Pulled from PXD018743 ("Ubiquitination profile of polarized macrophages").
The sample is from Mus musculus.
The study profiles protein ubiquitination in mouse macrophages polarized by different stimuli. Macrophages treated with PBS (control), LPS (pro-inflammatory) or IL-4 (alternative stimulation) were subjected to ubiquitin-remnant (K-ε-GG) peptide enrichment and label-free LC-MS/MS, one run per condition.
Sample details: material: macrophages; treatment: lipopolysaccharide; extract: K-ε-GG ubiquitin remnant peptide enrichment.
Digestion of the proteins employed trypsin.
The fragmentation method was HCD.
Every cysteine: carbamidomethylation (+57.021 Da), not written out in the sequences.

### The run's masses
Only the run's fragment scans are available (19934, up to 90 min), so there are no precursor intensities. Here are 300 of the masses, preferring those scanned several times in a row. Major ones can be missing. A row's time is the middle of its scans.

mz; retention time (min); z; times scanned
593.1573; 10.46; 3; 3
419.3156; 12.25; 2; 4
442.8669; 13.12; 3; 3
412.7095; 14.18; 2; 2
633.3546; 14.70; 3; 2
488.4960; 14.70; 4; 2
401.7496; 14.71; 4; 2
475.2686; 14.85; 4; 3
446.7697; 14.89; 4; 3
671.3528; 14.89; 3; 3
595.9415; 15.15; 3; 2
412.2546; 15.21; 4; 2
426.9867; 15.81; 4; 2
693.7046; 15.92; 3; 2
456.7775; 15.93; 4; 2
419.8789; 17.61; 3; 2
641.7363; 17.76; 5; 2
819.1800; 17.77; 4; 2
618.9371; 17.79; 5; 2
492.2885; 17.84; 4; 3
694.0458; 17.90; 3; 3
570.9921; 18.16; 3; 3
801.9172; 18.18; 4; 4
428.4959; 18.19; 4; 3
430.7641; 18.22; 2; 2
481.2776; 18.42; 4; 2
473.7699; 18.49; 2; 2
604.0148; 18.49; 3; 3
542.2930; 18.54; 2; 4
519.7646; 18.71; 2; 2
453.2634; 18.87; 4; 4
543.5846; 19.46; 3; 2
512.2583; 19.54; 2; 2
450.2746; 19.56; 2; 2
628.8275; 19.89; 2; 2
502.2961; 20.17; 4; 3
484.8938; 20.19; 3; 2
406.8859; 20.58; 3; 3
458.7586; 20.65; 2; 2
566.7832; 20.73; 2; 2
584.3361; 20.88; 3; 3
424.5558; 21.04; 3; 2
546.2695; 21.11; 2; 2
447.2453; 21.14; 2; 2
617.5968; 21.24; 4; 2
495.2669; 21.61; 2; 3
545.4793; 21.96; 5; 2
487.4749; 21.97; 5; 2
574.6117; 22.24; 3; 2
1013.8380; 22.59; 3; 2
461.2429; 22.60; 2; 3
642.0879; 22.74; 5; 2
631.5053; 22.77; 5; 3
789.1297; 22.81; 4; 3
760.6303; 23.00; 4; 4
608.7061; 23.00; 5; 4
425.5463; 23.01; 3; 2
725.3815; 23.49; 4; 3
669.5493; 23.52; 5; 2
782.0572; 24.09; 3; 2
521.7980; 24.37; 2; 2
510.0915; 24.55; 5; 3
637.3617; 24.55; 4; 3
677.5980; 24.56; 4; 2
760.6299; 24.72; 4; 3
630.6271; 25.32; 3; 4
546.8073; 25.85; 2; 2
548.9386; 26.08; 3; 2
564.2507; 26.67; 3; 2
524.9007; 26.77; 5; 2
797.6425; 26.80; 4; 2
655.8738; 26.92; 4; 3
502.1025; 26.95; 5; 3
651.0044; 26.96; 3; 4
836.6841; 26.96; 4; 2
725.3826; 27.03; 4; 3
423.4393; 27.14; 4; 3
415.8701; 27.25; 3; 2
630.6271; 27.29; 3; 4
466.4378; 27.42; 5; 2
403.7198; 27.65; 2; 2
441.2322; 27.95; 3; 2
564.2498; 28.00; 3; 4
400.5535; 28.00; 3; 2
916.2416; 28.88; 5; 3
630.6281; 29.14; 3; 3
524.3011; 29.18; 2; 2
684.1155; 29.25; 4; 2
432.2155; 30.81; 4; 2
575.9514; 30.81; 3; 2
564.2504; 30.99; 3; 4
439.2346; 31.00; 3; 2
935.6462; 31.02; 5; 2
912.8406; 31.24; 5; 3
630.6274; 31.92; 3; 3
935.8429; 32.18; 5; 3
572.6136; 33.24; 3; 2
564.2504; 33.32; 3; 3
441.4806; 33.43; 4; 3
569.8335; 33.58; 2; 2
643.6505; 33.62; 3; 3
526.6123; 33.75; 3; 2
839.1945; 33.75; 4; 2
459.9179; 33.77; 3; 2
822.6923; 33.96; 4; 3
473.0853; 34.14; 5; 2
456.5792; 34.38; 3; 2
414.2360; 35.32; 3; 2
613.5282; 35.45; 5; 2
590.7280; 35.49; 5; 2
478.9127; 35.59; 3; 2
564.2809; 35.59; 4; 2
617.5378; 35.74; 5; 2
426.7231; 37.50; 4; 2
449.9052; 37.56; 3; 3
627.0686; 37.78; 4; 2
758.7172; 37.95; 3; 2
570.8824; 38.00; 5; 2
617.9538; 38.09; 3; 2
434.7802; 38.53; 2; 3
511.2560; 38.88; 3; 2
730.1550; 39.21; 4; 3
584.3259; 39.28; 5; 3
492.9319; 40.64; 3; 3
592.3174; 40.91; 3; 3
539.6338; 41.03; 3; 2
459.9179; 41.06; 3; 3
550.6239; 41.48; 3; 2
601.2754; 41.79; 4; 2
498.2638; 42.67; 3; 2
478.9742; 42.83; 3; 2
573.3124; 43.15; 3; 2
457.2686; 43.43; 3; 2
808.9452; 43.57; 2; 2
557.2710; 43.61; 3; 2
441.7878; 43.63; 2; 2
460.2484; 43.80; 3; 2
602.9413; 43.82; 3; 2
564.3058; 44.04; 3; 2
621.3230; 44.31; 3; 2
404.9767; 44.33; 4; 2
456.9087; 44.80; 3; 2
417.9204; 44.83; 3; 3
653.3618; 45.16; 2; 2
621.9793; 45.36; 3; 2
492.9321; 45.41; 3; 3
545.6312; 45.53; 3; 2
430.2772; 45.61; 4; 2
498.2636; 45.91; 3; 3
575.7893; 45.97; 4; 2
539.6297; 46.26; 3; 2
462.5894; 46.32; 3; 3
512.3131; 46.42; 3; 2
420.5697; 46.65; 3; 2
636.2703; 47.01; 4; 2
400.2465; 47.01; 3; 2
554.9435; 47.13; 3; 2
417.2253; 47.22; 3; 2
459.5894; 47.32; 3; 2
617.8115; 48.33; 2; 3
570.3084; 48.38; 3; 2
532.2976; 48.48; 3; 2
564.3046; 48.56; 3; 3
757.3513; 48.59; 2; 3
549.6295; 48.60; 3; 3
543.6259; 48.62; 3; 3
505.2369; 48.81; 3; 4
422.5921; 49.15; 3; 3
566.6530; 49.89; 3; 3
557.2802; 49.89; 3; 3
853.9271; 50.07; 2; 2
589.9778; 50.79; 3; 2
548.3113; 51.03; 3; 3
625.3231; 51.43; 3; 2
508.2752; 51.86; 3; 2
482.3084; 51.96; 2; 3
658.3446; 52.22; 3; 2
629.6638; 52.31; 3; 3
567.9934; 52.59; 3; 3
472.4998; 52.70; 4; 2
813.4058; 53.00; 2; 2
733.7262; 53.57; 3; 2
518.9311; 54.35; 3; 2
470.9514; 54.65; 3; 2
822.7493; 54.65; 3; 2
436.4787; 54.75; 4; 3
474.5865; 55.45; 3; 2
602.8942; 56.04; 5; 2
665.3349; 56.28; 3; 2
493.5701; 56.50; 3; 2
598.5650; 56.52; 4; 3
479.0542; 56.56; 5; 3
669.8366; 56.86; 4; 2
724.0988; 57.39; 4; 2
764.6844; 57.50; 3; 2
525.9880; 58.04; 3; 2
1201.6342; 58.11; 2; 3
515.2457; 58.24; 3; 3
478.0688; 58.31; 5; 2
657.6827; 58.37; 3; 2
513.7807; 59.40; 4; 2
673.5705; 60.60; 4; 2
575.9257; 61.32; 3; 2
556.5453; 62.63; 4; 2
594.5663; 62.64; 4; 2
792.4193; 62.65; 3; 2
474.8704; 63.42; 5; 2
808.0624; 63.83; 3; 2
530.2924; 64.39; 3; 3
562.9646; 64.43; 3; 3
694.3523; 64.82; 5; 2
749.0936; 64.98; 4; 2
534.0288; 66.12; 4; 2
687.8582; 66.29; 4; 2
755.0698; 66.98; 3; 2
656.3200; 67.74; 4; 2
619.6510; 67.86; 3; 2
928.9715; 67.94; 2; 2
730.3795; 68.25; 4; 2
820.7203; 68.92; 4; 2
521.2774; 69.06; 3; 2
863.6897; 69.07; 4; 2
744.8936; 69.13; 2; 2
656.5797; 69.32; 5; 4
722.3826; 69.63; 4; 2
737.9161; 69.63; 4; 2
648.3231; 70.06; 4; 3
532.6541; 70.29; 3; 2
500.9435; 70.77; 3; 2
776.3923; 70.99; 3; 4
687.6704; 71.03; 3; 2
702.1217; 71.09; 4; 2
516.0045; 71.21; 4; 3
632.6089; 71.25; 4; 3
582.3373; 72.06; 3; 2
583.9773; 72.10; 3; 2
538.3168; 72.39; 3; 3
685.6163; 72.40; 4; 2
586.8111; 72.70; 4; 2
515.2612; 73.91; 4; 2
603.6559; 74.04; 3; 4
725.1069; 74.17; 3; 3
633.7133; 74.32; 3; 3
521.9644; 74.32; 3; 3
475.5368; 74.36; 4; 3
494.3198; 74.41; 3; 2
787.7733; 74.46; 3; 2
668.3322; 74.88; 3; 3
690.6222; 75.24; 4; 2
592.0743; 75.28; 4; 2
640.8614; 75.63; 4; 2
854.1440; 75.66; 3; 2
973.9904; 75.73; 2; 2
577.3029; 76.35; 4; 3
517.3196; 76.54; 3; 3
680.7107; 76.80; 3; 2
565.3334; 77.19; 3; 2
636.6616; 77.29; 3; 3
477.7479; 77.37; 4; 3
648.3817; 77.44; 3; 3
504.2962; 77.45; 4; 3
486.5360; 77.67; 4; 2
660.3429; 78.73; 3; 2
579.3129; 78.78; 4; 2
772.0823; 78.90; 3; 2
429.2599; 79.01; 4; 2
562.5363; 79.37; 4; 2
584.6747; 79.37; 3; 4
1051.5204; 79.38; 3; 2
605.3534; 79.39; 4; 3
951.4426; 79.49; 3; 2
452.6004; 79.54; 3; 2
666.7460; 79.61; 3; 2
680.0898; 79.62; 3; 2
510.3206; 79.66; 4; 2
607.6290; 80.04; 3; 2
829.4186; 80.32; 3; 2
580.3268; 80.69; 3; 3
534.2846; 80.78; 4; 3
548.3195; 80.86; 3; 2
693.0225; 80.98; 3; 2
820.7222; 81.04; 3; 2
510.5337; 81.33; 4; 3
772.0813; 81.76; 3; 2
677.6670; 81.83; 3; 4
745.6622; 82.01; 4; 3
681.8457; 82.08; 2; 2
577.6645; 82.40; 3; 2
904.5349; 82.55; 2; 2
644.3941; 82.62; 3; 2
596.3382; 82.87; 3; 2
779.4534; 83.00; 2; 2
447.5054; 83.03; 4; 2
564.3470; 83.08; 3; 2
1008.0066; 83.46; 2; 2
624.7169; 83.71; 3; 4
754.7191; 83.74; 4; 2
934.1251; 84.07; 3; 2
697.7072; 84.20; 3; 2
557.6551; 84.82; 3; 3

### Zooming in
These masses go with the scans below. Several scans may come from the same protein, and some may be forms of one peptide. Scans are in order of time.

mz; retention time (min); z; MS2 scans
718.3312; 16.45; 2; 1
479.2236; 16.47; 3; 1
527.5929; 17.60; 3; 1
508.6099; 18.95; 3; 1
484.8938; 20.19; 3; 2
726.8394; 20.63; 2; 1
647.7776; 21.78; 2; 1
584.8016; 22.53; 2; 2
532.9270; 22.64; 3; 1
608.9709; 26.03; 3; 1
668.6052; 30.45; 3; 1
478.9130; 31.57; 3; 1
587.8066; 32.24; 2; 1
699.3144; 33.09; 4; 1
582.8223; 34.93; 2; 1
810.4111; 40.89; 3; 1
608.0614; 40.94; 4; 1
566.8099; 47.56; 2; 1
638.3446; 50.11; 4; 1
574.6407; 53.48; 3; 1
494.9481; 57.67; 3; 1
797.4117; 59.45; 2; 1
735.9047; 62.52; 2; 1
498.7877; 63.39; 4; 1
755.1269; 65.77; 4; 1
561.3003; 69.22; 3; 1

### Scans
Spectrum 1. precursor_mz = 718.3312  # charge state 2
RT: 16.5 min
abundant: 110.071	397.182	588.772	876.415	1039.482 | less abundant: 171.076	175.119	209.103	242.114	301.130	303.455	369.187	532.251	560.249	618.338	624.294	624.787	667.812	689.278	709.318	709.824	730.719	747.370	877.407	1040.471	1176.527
Top hit: TSAHYEENK[GG]SR 99%
Annotation: 110.071 immonium H; 171.076 b2-H2O; 175.119 y1; 209.103 internal-AH; 242.114 b3-H2O; 301.130 internal-HY; 369.187 a4; 397.182 b4; 532.251 a5; 560.249 b5; 588.772 y8 2+; 618.338 y4; 624.294 y9 2+; 667.812 y10 2+; 689.278 b6; 709.318 p-H2O 2+; 709.824 p-NH3 2+; 747.370 y5; 876.415 y6; 1039.482 y7; 1176.527 y8

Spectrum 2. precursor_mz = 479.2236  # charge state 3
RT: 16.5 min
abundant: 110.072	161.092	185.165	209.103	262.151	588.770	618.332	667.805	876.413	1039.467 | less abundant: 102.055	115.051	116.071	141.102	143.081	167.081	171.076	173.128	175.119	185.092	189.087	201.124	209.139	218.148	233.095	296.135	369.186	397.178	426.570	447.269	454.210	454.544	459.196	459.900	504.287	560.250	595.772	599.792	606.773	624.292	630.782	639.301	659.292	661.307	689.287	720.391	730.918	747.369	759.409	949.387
Same neutral mass as scan 1, at another charge and at about the same time. The peaks in common include that scan's y1, y4, y5, y6, y7, y8 2+, y9 2+ and y10 2+.
Top hit: TSAHYEENK[GG]SR 99%
Annotation: 102.055 immonium E; 110.072 immonium H; 161.092 a2; 171.076 b2-H2O; 175.119 y1; 189.087 b2; 209.103 internal-AH; 262.151 y2; 296.135 internal-SAH; 369.186 a4; 397.178 b4; 459.196 internal-SAHY; 504.287 y3; 560.250 b5; 588.770 y8 2+; 618.332 y4; 624.292 y9 2+; 659.292 y10-NH3 2+; 667.805 y10 2+; 689.287 b6; 747.369 y5; 876.413 y6; 1039.467 y7

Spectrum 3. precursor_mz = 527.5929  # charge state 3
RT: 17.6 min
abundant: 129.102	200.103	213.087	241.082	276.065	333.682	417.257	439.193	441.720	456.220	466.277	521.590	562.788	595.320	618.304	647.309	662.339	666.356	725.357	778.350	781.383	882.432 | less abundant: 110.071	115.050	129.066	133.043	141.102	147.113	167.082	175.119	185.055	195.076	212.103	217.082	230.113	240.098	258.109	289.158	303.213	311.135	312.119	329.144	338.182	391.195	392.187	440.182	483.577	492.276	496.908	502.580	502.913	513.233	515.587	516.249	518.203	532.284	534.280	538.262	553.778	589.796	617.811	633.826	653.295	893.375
Top hit: QEAQK[GG]TDAEYRK 99%
Annotation: 129.102 y1-H2O; 147.113 y1; 200.103 internal-AQ; 217.082 internal-TD; 230.113 a2; 240.098 b2-H2O; 241.082 b2-NH3; 258.109 b2; 289.158 y4-H2O 2+; 303.213 y2; 311.135 b3-H2O; 312.119 b3-NH3; 329.144 b3; 333.682 y5 2+; 391.195 y6 2+; 392.187 b6-NH3 2+; 439.193 b4-H2O; 441.720 y7 2+; 466.277 y3; 521.590 p-H2O 3+; 553.778 y8-H2O 2+; 562.788 y8 2+; 595.320 y4; 617.811 y9-H2O 2+; 618.304 y9-NH3 2+; 662.339 y10 2+; 666.356 y5; 781.383 y6; 882.432 y7

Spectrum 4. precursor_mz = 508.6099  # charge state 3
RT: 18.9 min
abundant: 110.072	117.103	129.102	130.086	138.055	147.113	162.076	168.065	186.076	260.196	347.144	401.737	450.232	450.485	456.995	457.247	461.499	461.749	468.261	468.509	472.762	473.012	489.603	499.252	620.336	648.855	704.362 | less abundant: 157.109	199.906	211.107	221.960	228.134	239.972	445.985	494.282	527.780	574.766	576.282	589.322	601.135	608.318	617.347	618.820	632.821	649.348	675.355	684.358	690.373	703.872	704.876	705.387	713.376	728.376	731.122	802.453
Top hit: VQK[GG]HDGKDEIIK 85%
Annotation: 110.072 immonium H; 129.102 y1-H2O; 130.086 y1-NH3; 147.113 y1; 211.107 b2-NH3; 228.134 b2; 260.196 y2; 401.737 y7 2+; 527.780 y9 2+; 576.282 b9 2+; 589.322 b4-H2O; 617.347 y5; 632.821 b10 2+; 648.855 y10 2+; 703.872 y11-H2O 2+; 704.362 y11-NH3 2+; 802.453 y7

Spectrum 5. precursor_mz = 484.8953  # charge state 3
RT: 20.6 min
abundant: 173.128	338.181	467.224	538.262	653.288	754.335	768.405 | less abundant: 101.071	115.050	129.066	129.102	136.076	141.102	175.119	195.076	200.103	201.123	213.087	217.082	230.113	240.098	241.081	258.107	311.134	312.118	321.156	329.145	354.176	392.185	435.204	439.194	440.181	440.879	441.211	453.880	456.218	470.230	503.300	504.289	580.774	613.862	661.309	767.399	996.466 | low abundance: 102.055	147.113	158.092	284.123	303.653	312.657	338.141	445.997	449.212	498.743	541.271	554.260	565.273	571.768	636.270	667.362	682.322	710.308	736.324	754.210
Compared with scan 3, this peptide measures about 128.09 Da lighter. Recurring here: scan 3's b2 and b3. Shifted by that mass: scan 3's y2 to 175.119 (y1 here), y3 to 338.181 (y2 here), y4 to 467.224 (y3 here), y5 to 538.262 (y4 here), y6 to 653.288 (y5 here).
Top hit: QEAQK[GG]TDAEYR 99%
Annotation: 101.071 a1; 102.055 immonium E; 136.076 immonium Y; 158.092 y1-NH3; 175.119 y1; 200.103 internal-AQ; 217.082 internal-TD; 230.113 a2; 240.098 b2-H2O; 241.081 b2-NH3; 258.107 b2; 311.134 b3-H2O; 312.118 b3-NH3; 321.156 y2-NH3; 329.145 b3; 338.181 y2; 392.185 b6-NH3 2+; 439.194 b4-H2O; 440.181 b4-NH3; 449.212 y3-H2O; 467.224 y3; 498.743 y7 2+; 538.262 y4; 554.260 y8-NH3 2+; 653.288 y5; 736.324 y6-H2O; 754.335 y6; 996.466 y7

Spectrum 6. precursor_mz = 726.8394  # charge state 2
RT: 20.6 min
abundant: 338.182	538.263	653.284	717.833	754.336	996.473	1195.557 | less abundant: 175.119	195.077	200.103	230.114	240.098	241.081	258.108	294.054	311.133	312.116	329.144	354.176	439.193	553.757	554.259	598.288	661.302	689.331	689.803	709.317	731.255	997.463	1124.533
The same neutral mass as scan 5, in a different charge state and at about the same time. Shared peaks include that scan's b2, b3, y1, y2, y4, y5, y6 and y7.
Top hit: QEAQK[GG]TDAEYR 99%
Annotation: 175.119 y1; 200.103 internal-AQ; 230.114 a2; 240.098 b2-H2O; 241.081 b2-NH3; 258.108 b2; 311.133 b3-H2O; 312.116 b3-NH3; 329.144 b3; 338.182 y2; 439.193 b4-H2O; 538.263 y4; 554.259 y8-NH3 2+; 598.288 y9 2+; 653.284 y5; 717.833 p-H2O 2+; 754.336 y6; 996.473 y7; 1124.533 y8

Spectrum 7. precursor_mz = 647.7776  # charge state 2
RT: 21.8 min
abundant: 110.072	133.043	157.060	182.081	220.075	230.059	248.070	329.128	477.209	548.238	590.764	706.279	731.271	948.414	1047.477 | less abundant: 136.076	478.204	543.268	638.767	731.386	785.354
Top hit: CSVK[GG]NDHSAY 99%
Annotation: 110.072 immonium H; 133.043 a1; 136.076 immonium Y; 182.081 y1; 220.075 a2; 230.059 b2-H2O; 248.070 b2; 329.128 b3-H2O; 477.209 y4; 478.204 b7 2+; 548.238 b9-H2O 2+; 638.767 p-H2O 2+; 706.279 y6; 948.414 y7; 1047.477 y8

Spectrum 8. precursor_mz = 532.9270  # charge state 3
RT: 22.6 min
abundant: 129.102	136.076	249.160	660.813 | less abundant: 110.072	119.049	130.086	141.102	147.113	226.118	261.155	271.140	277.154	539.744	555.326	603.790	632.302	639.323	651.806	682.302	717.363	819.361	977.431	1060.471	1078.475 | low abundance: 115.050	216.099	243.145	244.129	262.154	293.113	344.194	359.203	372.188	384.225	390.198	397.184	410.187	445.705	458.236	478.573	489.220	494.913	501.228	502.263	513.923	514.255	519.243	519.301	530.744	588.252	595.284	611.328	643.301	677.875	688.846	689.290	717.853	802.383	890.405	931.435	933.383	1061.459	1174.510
Top hit: YIK[GG]TSAHYEENK 99%
Annotation: 110.072 immonium H; 129.102 y1-H2O; 130.086 y1-NH3; 136.076 immonium Y; 147.113 y1; 243.145 y2-H2O; 244.129 y2-NH3; 249.160 a2; 261.155 y2; 277.154 b2; 293.113 internal-YE; 344.194 internal-K[GG]T; 372.188 y3-H2O; 390.198 y3; 397.184 internal-TSAH; 410.187 y6 2+; 445.705 y7 2+; 458.236 b7 2+; 478.573 y11 3+; 489.220 y8 2+; 501.228 y4-H2O; 502.263 b3-NH3; 519.243 y4; 530.744 y9-H2O 2+; 539.744 y9 2+; 595.284 b9-H2O 2+; 651.806 y10-H2O 2+; 660.813 y10 2+; 682.302 y5; 717.363 y11 2+; 819.361 y6; 890.405 y7; 977.431 y8; 1060.471 y9-H2O; 1061.459 y9-NH3; 1078.475 y9

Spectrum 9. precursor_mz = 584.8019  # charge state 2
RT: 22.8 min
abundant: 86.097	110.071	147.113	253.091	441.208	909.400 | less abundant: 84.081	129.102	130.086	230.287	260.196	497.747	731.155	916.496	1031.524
Top hit: HDGK[GG]DEIIK 99%
Annotation: 84.081 immonium K-NH3; 86.097 immonium L/I; 110.071 immonium H; 129.102 y1-H2O; 130.086 y1-NH3; 147.113 y1; 253.091 b2; 260.196 y2; 909.400 b7; 916.496 y7; 1031.524 y8

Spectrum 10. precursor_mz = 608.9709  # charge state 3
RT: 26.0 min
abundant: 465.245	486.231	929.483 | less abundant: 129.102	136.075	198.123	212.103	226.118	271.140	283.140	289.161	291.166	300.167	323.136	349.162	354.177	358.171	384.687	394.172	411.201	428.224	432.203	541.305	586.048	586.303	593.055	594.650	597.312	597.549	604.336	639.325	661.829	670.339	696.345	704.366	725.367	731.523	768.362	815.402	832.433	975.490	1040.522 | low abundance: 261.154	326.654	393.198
Top hit: DK[GG]QPNAQPQYLHGSK 99%
Annotation: 129.102 y1-H2O; 136.075 immonium Y; 198.123 internal-QP-CO; 212.103 internal-PN; 226.118 internal-QP; 283.140 b4-H2O 2+; 291.166 y3; 349.162 b5 2+; 354.177 internal-QPQ; 358.171 b2; 384.687 b6 2+; 411.201 y4-NH3; 428.224 y4; 465.245 y8 2+; 486.231 b3; 541.305 y5; 639.325 internal-PQYLH; 661.829 y12-NH3 2+; 670.339 y12 2+; 696.345 internal-PQYLHG; 704.366 y6; 725.367 y13-H2O 2+; 768.362 b6; 815.402 y7-NH3; 832.433 y7; 929.483 y8; 1040.522 y9-NH3

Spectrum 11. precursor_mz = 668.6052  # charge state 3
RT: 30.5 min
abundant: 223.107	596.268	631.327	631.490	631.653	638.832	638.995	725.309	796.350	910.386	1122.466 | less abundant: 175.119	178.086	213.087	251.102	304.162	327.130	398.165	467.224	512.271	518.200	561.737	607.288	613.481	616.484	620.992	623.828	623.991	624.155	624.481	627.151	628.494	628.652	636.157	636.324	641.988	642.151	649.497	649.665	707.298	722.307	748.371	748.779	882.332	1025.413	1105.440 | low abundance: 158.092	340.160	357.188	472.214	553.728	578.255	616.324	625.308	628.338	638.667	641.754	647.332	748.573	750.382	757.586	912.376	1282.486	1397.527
Top hit: YSNK[GG]DCPDNAEEYER 99%
Annotation: 158.092 y1-NH3; 175.119 y1; 213.087 internal-PD; 223.107 a2; 251.102 b2; 304.162 y2; 327.130 internal-PDN; 357.188 internal-NK[GG]; 398.165 internal-PDNA; 467.224 y3; 472.214 internal-NK[GG]D; 518.200 internal-K[GG]DC; 561.737 y9 2+; 578.255 y4-H2O; 596.268 y4; 607.288 b4; 641.754 y10 2+; 707.298 y5-H2O; 722.307 b5; 725.309 y5; 796.350 y6; 882.332 b6; 910.386 y7; 1025.413 y8; 1105.440 y9-NH3; 1122.466 y9; 1282.486 y10; 1397.527 y11

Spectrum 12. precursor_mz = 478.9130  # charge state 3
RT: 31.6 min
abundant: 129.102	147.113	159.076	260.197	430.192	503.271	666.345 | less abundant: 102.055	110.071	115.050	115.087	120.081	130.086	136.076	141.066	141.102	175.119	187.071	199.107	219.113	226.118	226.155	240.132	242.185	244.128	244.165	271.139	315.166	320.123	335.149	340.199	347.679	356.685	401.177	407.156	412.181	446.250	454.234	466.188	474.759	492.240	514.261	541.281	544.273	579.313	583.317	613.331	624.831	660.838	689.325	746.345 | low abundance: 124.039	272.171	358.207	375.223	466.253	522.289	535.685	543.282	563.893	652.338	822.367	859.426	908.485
Top hit: GEKDPK[GG]SGFDIK 99%
Annotation: 102.055 immonium E; 120.081 immonium F; 129.102 y1-H2O; 130.086 y1-NH3; 147.113 y1; 159.076 a2; 187.071 b2; 242.185 y2-H2O; 244.128 internal-KD; 260.197 y2; 315.166 b3; 320.123 internal-GFD; 340.199 internal-PK[GG]; 375.223 y3; 407.156 internal-SGFD; 412.181 b4-H2O; 430.192 b4; 503.271 y8 2+; 522.289 y4; 579.313 y5; 583.317 internal-KDPK[GG]; 624.831 y10 2+; 666.345 y6; 746.345 internal-PK[GG]SGFD; 908.485 y7

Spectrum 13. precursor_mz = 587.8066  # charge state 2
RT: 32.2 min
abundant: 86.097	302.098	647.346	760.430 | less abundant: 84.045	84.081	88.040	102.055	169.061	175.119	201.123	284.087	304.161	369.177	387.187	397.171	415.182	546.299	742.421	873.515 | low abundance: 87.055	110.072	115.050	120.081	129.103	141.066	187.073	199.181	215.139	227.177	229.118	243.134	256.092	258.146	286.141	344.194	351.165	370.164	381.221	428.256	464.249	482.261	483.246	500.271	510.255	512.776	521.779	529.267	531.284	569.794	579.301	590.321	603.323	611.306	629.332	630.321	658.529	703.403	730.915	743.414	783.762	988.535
Top hit: EGDLLTK[GG]ER 99%
Annotation: 84.045 immonium E-H2O; 86.097 immonium L/I; 88.040 immonium D; 102.055 a1; 169.061 b2-H2O; 175.119 y1; 187.073 b2; 199.181 internal-LL-CO; 201.123 internal-DL-CO; 215.139 internal-LT; 227.177 internal-LL; 229.118 internal-DL; 284.087 b3-H2O; 286.141 internal-GDL; 302.098 b3; 304.161 y2; 344.194 internal-TK[GG]; 387.187 a4; 397.171 b4-H2O; 415.182 b4; 428.256 y6-H2O 2+; 510.255 b5-H2O; 529.267 y3-NH3; 546.299 y3; 611.306 b6-H2O; 629.332 y4-H2O; 630.321 y4-NH3; 647.346 y4; 742.421 y5-H2O; 760.430 y5; 873.515 y6; 988.535 y7

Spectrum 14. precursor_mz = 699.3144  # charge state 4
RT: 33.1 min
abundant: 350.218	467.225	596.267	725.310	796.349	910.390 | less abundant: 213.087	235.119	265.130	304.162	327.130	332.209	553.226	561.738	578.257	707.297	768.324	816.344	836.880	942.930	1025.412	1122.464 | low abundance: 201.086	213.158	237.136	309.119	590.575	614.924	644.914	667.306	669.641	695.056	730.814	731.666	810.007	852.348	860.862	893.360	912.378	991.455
Top hit: LVHPTDKYSNK[GG]DCPDNAEEYER 45% or LVHPTDK[GG]YSNKDCPDNAEEYER 40%
The fragments leave the site open.
Annotation for the leading candidate: 201.086 internal-AE; 213.087 internal-PD; 213.158 b2; 235.119 internal-HP; 237.136 internal-VH; 304.162 y2; 327.130 internal-PDN; 332.209 b3-H2O; 350.218 b3; 467.225 y3; 553.226 y9-NH3 2+; 561.738 y9 2+; 578.257 y4-H2O; 596.267 y4; 695.056 p-NH3 4+; 707.297 y5-H2O; 725.310 y5; 796.349 y6; 893.360 y7-NH3; 910.390 y7; 942.930 b15 2+; 1025.412 y8; 1122.464 y9

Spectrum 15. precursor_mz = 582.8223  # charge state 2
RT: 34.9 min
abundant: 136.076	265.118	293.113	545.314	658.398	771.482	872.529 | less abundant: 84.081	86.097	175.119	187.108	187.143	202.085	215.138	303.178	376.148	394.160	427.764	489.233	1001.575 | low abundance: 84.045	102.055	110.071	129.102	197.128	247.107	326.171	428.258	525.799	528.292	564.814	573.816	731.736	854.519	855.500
Top hit: YETLLK[GG]QR 99%
Annotation: 84.045 immonium E-H2O; 86.097 immonium L/I; 102.055 immonium E; 136.076 immonium Y; 175.119 y1; 187.143 internal-TL-CO; 197.128 internal-TL-H2O; 215.138 internal-TL; 265.118 a2; 293.113 b2; 303.178 y2; 376.148 b3-H2O; 394.160 b3; 427.764 y6-H2O 2+; 428.258 y6-NH3 2+; 489.233 b4-H2O; 528.292 y3-NH3; 545.314 y3; 573.816 p-H2O 2+; 658.398 y4; 771.482 y5; 854.519 y6-H2O; 855.500 y6-NH3; 872.529 y6; 1001.575 y7

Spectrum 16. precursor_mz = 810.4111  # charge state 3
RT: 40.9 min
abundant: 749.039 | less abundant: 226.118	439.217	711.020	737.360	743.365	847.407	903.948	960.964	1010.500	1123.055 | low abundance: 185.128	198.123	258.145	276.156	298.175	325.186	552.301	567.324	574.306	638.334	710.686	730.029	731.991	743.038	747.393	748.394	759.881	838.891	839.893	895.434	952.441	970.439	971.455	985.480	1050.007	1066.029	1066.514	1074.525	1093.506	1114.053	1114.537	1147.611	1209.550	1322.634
Top hit: AIPQVK[GG]CNEQPNRVEIYEK 99%
Annotation: 185.128 b2; 258.145 y2-H2O; 276.156 y2; 325.186 internal-PQV; 439.217 y3; 552.301 y4; 567.324 internal-PQVK[GG]; 574.306 y9 2+; 638.334 y10 2+; 749.039 y17 3+; 759.881 y12 2+; 839.893 y13 2+; 952.441 y14-NH3 2+; 960.964 y14 2+; 1010.500 y15 2+; 1074.525 y16 2+; 1114.053 y17-H2O 2+; 1114.537 y17-NH3 2+; 1123.055 y17 2+; 1147.611 y9

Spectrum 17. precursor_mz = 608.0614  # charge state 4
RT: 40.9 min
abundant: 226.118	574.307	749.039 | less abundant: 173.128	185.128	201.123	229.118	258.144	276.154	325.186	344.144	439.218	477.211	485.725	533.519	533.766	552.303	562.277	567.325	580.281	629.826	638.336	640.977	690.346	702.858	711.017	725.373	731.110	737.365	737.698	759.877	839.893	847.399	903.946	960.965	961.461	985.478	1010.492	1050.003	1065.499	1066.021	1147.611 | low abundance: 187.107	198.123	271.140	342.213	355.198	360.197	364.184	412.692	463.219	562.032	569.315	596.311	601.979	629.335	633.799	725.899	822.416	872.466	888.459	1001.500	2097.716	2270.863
Same neutral mass as scan 16, in a different charge state and at about the same time. Shared peaks include scan 16's y9, y9 2+, y10 2+, y12 2+, y13 2+, y14 2+, y15 2+ and y17 3+.
Top hit: AIPQVK[GG]CNEQPNRVEIYEK 99%
Annotation: 185.128 b2; 198.123 internal-PQ-CO; 201.123 internal-VE-CO; 226.118 internal-PQ; 229.118 internal-VE; 258.144 y2-H2O; 276.154 y2; 325.186 internal-PQV; 342.213 internal-VK[GG]; 439.218 y3; 552.303 y4; 562.032 y17 4+; 567.325 internal-PQVK[GG]; 574.307 y9 2+; 596.311 internal-PNRVE; 629.335 y10-H2O 2+; 629.826 y10-NH3 2+; 638.336 y10 2+; 640.977 y14 3+; 690.346 b11 2+; 702.858 y11 2+; 749.039 y17 3+; 759.877 y12 2+; 839.893 y13 2+; 960.965 y14 2+; 961.461 y14 2+ isotope; 1001.500 y15-H2O 2+; 1010.492 y15 2+; 1066.021 y16-NH3 2+; 1147.611 y9

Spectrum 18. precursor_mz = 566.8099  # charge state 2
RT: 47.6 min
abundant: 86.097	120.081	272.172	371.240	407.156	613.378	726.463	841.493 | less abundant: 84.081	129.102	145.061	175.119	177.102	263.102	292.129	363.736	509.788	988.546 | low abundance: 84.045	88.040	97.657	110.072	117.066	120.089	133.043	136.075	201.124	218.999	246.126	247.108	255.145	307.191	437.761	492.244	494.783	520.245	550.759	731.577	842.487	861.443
Top hit: SGFDIK[GG]VPR 99%
Annotation: 86.097 immonium L/I; 88.040 immonium D; 117.066 a2; 120.081 immonium F; 145.061 b2; 175.119 y1; 255.145 y2-NH3; 263.102 internal-FD; 272.172 y2; 292.129 b3; 307.191 y4 2+; 363.736 y5 2+; 371.240 y3; 407.156 b4; 492.244 a5; 494.783 y7 2+; 520.245 b5; 613.378 y4; 726.463 y5; 841.493 y6; 861.443 b7

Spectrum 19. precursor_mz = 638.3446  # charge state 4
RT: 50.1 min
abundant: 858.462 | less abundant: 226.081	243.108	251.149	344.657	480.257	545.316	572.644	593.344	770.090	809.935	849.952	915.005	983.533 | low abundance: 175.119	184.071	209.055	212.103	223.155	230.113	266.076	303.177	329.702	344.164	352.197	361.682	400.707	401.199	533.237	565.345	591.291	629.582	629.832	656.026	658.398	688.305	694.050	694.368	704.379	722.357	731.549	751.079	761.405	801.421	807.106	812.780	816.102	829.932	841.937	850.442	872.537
Against scan 15, this peptide measures about 1385.72 Da heavier. Shared peaks include that scan's y1, y2, y3, y4 and y6.
Top hit: NQGATIHLPPSNRYETLLK[GG]QR 99%
Annotation: 175.119 y1; 212.103 internal-GAT-H2O; 223.155 internal-IH-CO; 226.081 b2-NH3; 230.113 internal-GAT; 243.108 b2; 251.149 internal-IH; 303.177 y2; 329.702 y4 2+; 352.197 internal-TIH; 361.682 b7 2+; 545.316 y3; 572.644 y13 3+; 656.026 y15 3+; 658.398 y4; 722.357 b7; 751.079 y18 3+; 761.405 y11 2+; 770.090 y19 3+; 801.421 y12-NH3 2+; 809.935 y12 2+; 812.780 y20 3+; 849.952 y13-NH3 2+; 858.462 y13 2+; 872.537 y6; 915.005 y14 2+; 983.533 y15 2+

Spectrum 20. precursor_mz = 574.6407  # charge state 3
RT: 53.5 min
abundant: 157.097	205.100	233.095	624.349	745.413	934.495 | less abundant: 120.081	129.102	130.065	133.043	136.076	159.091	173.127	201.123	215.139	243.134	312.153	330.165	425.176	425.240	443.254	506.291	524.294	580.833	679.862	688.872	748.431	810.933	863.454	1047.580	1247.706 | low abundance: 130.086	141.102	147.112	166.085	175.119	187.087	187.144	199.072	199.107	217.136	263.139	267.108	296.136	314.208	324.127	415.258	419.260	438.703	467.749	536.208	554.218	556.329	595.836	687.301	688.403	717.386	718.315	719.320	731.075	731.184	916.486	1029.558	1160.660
Top hit: TMLESLIADK[GG]SGSKK 99%
Annotation: 129.102 y1-H2O; 130.086 y1-NH3; 147.112 y1; 173.127 internal-SL-CO; 201.123 internal-SL; 205.100 a2; 215.139 internal-LE-CO; 233.095 b2; 243.134 internal-LE; 312.153 internal-LES-H2O; 314.208 internal-SLI; 330.165 internal-LES; 419.260 y4; 467.749 y8 2+; 506.291 y5; 524.294 y9 2+; 580.833 y10 2+; 624.349 y11 2+; 679.862 y12-H2O 2+; 688.872 y12 2+; 745.413 y13 2+; 748.431 y6; 810.933 y14 2+; 863.454 y7; 916.486 y8-H2O; 934.495 y8; 1029.558 y9-H2O; 1047.580 y9; 1160.660 y10

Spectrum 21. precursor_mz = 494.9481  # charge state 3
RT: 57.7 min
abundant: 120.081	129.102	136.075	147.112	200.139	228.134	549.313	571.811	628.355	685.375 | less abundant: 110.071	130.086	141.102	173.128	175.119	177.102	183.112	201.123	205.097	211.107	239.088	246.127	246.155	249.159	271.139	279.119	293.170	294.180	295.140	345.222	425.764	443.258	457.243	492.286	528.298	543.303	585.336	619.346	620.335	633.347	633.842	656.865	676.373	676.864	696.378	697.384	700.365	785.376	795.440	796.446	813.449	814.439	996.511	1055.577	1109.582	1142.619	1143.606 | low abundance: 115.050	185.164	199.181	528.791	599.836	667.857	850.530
Top hit: INLSK[GG]IDKYFK 99%
Annotation: 120.081 immonium F; 129.102 y1-H2O; 130.086 y1-NH3; 136.075 immonium Y; 147.112 y1; 173.128 internal-LS-CO; 183.112 internal-LS-H2O; 200.139 a2; 201.123 internal-LS; 211.107 b2-NH3; 228.134 b2; 293.170 y4 2+; 294.180 y2; 443.258 internal-LSK[GG]; 457.243 y3; 528.298 y7 2+; 571.811 y8 2+; 585.336 y4; 619.346 y9-H2O 2+; 628.355 y9 2+; 676.373 y10-H2O 2+; 676.864 y10-NH3 2+; 685.375 y10 2+; 700.365 y5; 795.440 y6-H2O; 813.449 y6; 1055.577 y7; 1142.619 y8

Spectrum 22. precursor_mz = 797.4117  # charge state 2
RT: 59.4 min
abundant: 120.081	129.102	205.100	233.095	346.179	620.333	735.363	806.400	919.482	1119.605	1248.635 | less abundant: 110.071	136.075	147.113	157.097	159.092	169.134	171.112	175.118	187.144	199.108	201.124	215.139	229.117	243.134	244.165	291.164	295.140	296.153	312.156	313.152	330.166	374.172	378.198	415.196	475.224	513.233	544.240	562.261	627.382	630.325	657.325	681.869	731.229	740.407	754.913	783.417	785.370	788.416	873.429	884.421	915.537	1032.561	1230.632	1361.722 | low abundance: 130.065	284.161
Compared with scan 20, this peptide measures about 128.09 Da lighter. The peaks in common include that scan's b2 and y1. Moved by the same mass: that scan's y4 to 291.164 (y3 here), y5 to 378.198 (y4 here), y6 to 620.333 (y5 here), y7 to 735.363 (y6 here), y8 to 806.400 (y7 here).
Top hit: TMLESLIADK[GG]SGSK 99%
Annotation: 129.102 y1-H2O; 147.113 y1; 201.124 internal-SL; 205.100 a2; 215.139 internal-LE-CO; 233.095 b2; 243.134 internal-LE; 291.164 y3; 312.156 internal-LES-H2O; 330.166 internal-LES; 346.179 b3; 374.172 internal-MLE; 378.198 y4; 475.224 b4; 544.240 b5-H2O; 562.261 b5; 620.333 y5; 657.325 b6-H2O; 735.363 y6; 788.416 b7; 806.400 y7; 919.482 y8; 1032.561 y9; 1119.605 y10; 1230.632 y11-H2O; 1248.635 y11; 1361.722 y12

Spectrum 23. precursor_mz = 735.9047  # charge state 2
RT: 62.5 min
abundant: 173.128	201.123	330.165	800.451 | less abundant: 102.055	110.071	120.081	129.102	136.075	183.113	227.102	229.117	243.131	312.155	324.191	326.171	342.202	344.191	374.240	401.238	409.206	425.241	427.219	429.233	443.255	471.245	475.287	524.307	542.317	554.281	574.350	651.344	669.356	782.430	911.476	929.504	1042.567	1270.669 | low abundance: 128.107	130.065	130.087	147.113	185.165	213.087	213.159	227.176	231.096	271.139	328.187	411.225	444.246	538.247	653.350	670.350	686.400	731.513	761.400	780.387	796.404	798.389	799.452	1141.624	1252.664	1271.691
Top hit: TVEVLEPEVTK[GG]L 99%
Annotation: 102.055 immonium E; 173.128 a2; 183.113 b2-H2O; 185.165 internal-VL-CO; 201.123 b2; 213.159 internal-VL; 227.102 internal-EP; 229.117 internal-VE; 243.131 internal-LE; 312.155 b3-H2O; 324.191 internal-EVL-H2O; 326.171 internal-PEV; 328.187 internal-VEV; 330.165 b3; 342.202 internal-EVL; 344.191 internal-TK[GG]; 374.240 y2; 401.238 a4; 411.225 b4-H2O; 427.219 internal-PEVT; 429.233 b4; 471.245 internal-EVLE; 475.287 y3; 524.307 b5-H2O; 542.317 b5; 574.350 y4; 653.350 b6-H2O; 669.356 internal-PEVTK[GG]; 670.350 b11 2+; 782.430 y6-H2O; 800.451 y6; 911.476 y7-H2O; 929.504 y7; 1042.567 y8; 1252.664 y10-H2O; 1270.669 y10

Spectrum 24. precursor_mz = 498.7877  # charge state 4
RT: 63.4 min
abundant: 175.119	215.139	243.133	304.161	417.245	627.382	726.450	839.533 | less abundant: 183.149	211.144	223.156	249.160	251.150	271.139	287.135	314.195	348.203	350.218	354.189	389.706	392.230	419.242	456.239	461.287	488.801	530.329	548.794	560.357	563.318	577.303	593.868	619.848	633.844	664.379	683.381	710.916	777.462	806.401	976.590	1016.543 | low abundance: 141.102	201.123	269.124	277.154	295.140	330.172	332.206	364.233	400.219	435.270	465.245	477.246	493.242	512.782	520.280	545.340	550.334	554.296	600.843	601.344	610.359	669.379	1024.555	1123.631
Top hit: LESK[GG]YAPLHLVPLIER 99%
Annotation: 175.119 y1; 183.149 internal-PL-CO; 211.144 internal-PL; 215.139 a2; 223.156 internal-LH-CO; 243.133 b2; 251.150 internal-LH; 287.135 y2-NH3; 304.161 y2; 314.195 y5 2+; 348.203 internal-PLH; 350.218 internal-HLV; 364.233 internal-LHL; 400.219 y3-NH3; 417.245 y3; 419.242 internal-APLH; 461.287 internal-PLHL; 477.246 internal-K[GG]YA; 488.801 y8 2+; 493.242 internal-SK[GG]Y; 530.329 y4; 545.340 y9 2+; 554.296 b4-H2O; 560.357 internal-PLHLV; 577.303 b9 2+; 593.868 y10 2+; 610.359 y5-NH3; 627.382 y5; 633.844 b10 2+; 683.381 b11 2+; 710.916 y12 2+; 726.450 y6; 806.401 b6; 839.533 y7; 976.590 y8; 1016.543 b8

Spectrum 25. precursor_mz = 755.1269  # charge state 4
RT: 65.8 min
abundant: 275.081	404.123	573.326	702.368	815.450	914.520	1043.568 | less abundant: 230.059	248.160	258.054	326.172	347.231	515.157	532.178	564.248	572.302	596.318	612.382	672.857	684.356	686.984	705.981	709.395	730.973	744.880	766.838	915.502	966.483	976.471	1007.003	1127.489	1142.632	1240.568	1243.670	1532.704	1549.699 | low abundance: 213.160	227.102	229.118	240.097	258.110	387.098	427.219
Top hit: CNEQPNRVEIYEK[GG]TVEVLEPEVTK 99%
Annotation: 213.160 internal-VL; 227.102 internal-EP; 229.118 internal-VE; 240.097 internal-EQ-H2O; 248.160 y2; 258.054 b2-NH3; 258.110 internal-EQ; 275.081 b2; 326.172 internal-PEV; 347.231 y3; 387.098 b3-NH3; 404.123 b3; 427.219 internal-PEVT; 515.157 b4-NH3; 532.178 b4; 564.248 b9 2+; 572.302 internal-EK[GG]TV; 573.326 y5; 596.318 internal-PNRVE; 684.356 y6-H2O; 702.368 y6; 709.395 internal-PNRVEI; 766.838 b12 2+; 815.450 y7; 914.520 y8; 1043.568 y9; 1127.489 b9; 1142.632 y10; 1240.568 b10; 1243.670 y11; 1532.704 b12

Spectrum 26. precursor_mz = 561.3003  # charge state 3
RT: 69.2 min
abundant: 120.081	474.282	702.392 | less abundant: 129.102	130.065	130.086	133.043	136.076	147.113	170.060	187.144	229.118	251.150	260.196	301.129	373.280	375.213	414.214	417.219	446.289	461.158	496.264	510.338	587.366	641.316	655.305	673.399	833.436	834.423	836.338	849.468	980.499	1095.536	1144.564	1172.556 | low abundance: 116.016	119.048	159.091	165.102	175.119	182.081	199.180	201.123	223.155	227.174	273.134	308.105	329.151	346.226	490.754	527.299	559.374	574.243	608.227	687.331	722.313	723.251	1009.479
Top hit: RFAVLDFCYHLLK 99%
Annotation: 120.081 immonium F; 129.102 y1-H2O; 130.086 y1-NH3; 133.043 immonium C(cam); 136.076 immonium Y; 147.113 y1; 187.144 y3 2+; 199.180 internal-LL-CO; 201.123 internal-LD-CO; 223.155 internal-HL-CO; 227.174 internal-LL; 229.118 internal-LD; 251.150 internal-HL; 260.196 y2; 273.134 internal-YH-CO; 301.129 internal-YH; 308.105 internal-FC; 373.280 y3; 375.213 b3; 414.214 internal-YHL; 417.219 y6 2+; 446.289 a4; 461.158 internal-CYH; 474.282 b4; 490.754 y7 2+; 510.338 y4; 527.299 internal-YHLL; 559.374 a5; 574.243 internal-CYHL; 587.366 b5; 608.227 internal-FCYH; 655.305 b10 2+; 673.399 y5; 702.392 b6; 833.436 y6; 849.468 b7; 980.499 y7; 1095.536 y8; 1144.564 a9; 1172.556 b9

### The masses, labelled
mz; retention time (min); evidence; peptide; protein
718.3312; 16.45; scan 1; TSAHYEENK[GG]SR; Cyfip1
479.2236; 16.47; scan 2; TSAHYEENK[GG]SR; Cyfip1
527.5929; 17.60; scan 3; QEAQK[GG]TDAEYRK; Cyfip1
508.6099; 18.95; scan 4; VQK[GG]HDGKDEIIK; Cyfip1
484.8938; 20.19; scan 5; QEAQK[GG]TDAEYR; Cyfip1
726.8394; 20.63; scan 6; QEAQK[GG]TDAEYR; Cyfip1
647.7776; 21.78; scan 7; CSVK[GG]NDHSAY; Cyfip1 (or a close relative)
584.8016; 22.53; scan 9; HDGK[GG]DEIIK; Cyfip1
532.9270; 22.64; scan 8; YIK[GG]TSAHYEENK; Cyfip1 (or a close relative)
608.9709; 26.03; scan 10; DK[GG]QPNAQPQYLHGSK; Cyfip1
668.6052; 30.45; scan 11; YSNK[GG]DCPDNAEEYER; Cyfip1
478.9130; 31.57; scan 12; GEKDPK[GG]SGFDIK; Cyfip1
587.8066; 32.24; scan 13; EGDLLTK[GG]ER; Cyfip1 (or a close relative)
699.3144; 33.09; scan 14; LVHPTDKYSNK[GG]DCPDNAEEYER (site uncertain); Cyfip1
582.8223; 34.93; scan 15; YETLLK[GG]QR; Cyfip1 (or a close relative)
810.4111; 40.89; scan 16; AIPQVK[GG]CNEQPNRVEIYEK; Cyfip1 (or a close relative)
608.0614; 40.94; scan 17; AIPQVK[GG]CNEQPNRVEIYEK; Cyfip1 (or a close relative)
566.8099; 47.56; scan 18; SGFDIK[GG]VPR; Cyfip1
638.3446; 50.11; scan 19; NQGATIHLPPSNRYETLLK[GG]QR; Cyfip1
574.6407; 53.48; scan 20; TMLESLIADK[GG]SGSKK; Cyfip1 (or a close relative)
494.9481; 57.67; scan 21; INLSK[GG]IDKYFK; Cyfip1
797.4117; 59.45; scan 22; TMLESLIADK[GG]SGSK; Cyfip1 (or a close relative)
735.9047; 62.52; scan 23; TVEVLEPEVTK[GG]L; Cyfip1 (or a close relative)
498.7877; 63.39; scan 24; LESK[GG]YAPLHLVPLIER; Cyfip1
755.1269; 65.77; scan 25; CNEQPNRVEIYEK[GG]TVEVLEPEVTK; Cyfip1 (or a close relative)
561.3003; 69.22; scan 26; RFAVLDFCYHLLK; Cyfip1

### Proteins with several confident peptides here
- Scans 1, 2, 3, 4, 5, 6, 7, 8, 9, 10, 11, 12, 13, 14, 15, 16, 17, 18, 19, 20, 21, 22, 23, 24, 25 and 26: 23 peptides of Cytoplasmic FMR1-interacting protein 1 (Cyfip1, Q7TMB8). These scans cover residues 92-122, 179-188, 290-300, 318-331, 378-389, 416-437, 535-549, 564-578, 733-753, 878-892, 1050-1065, 1077-1085 and 1173-1197 of its 1253 residues. 9 of the peptides could also come from a close relative.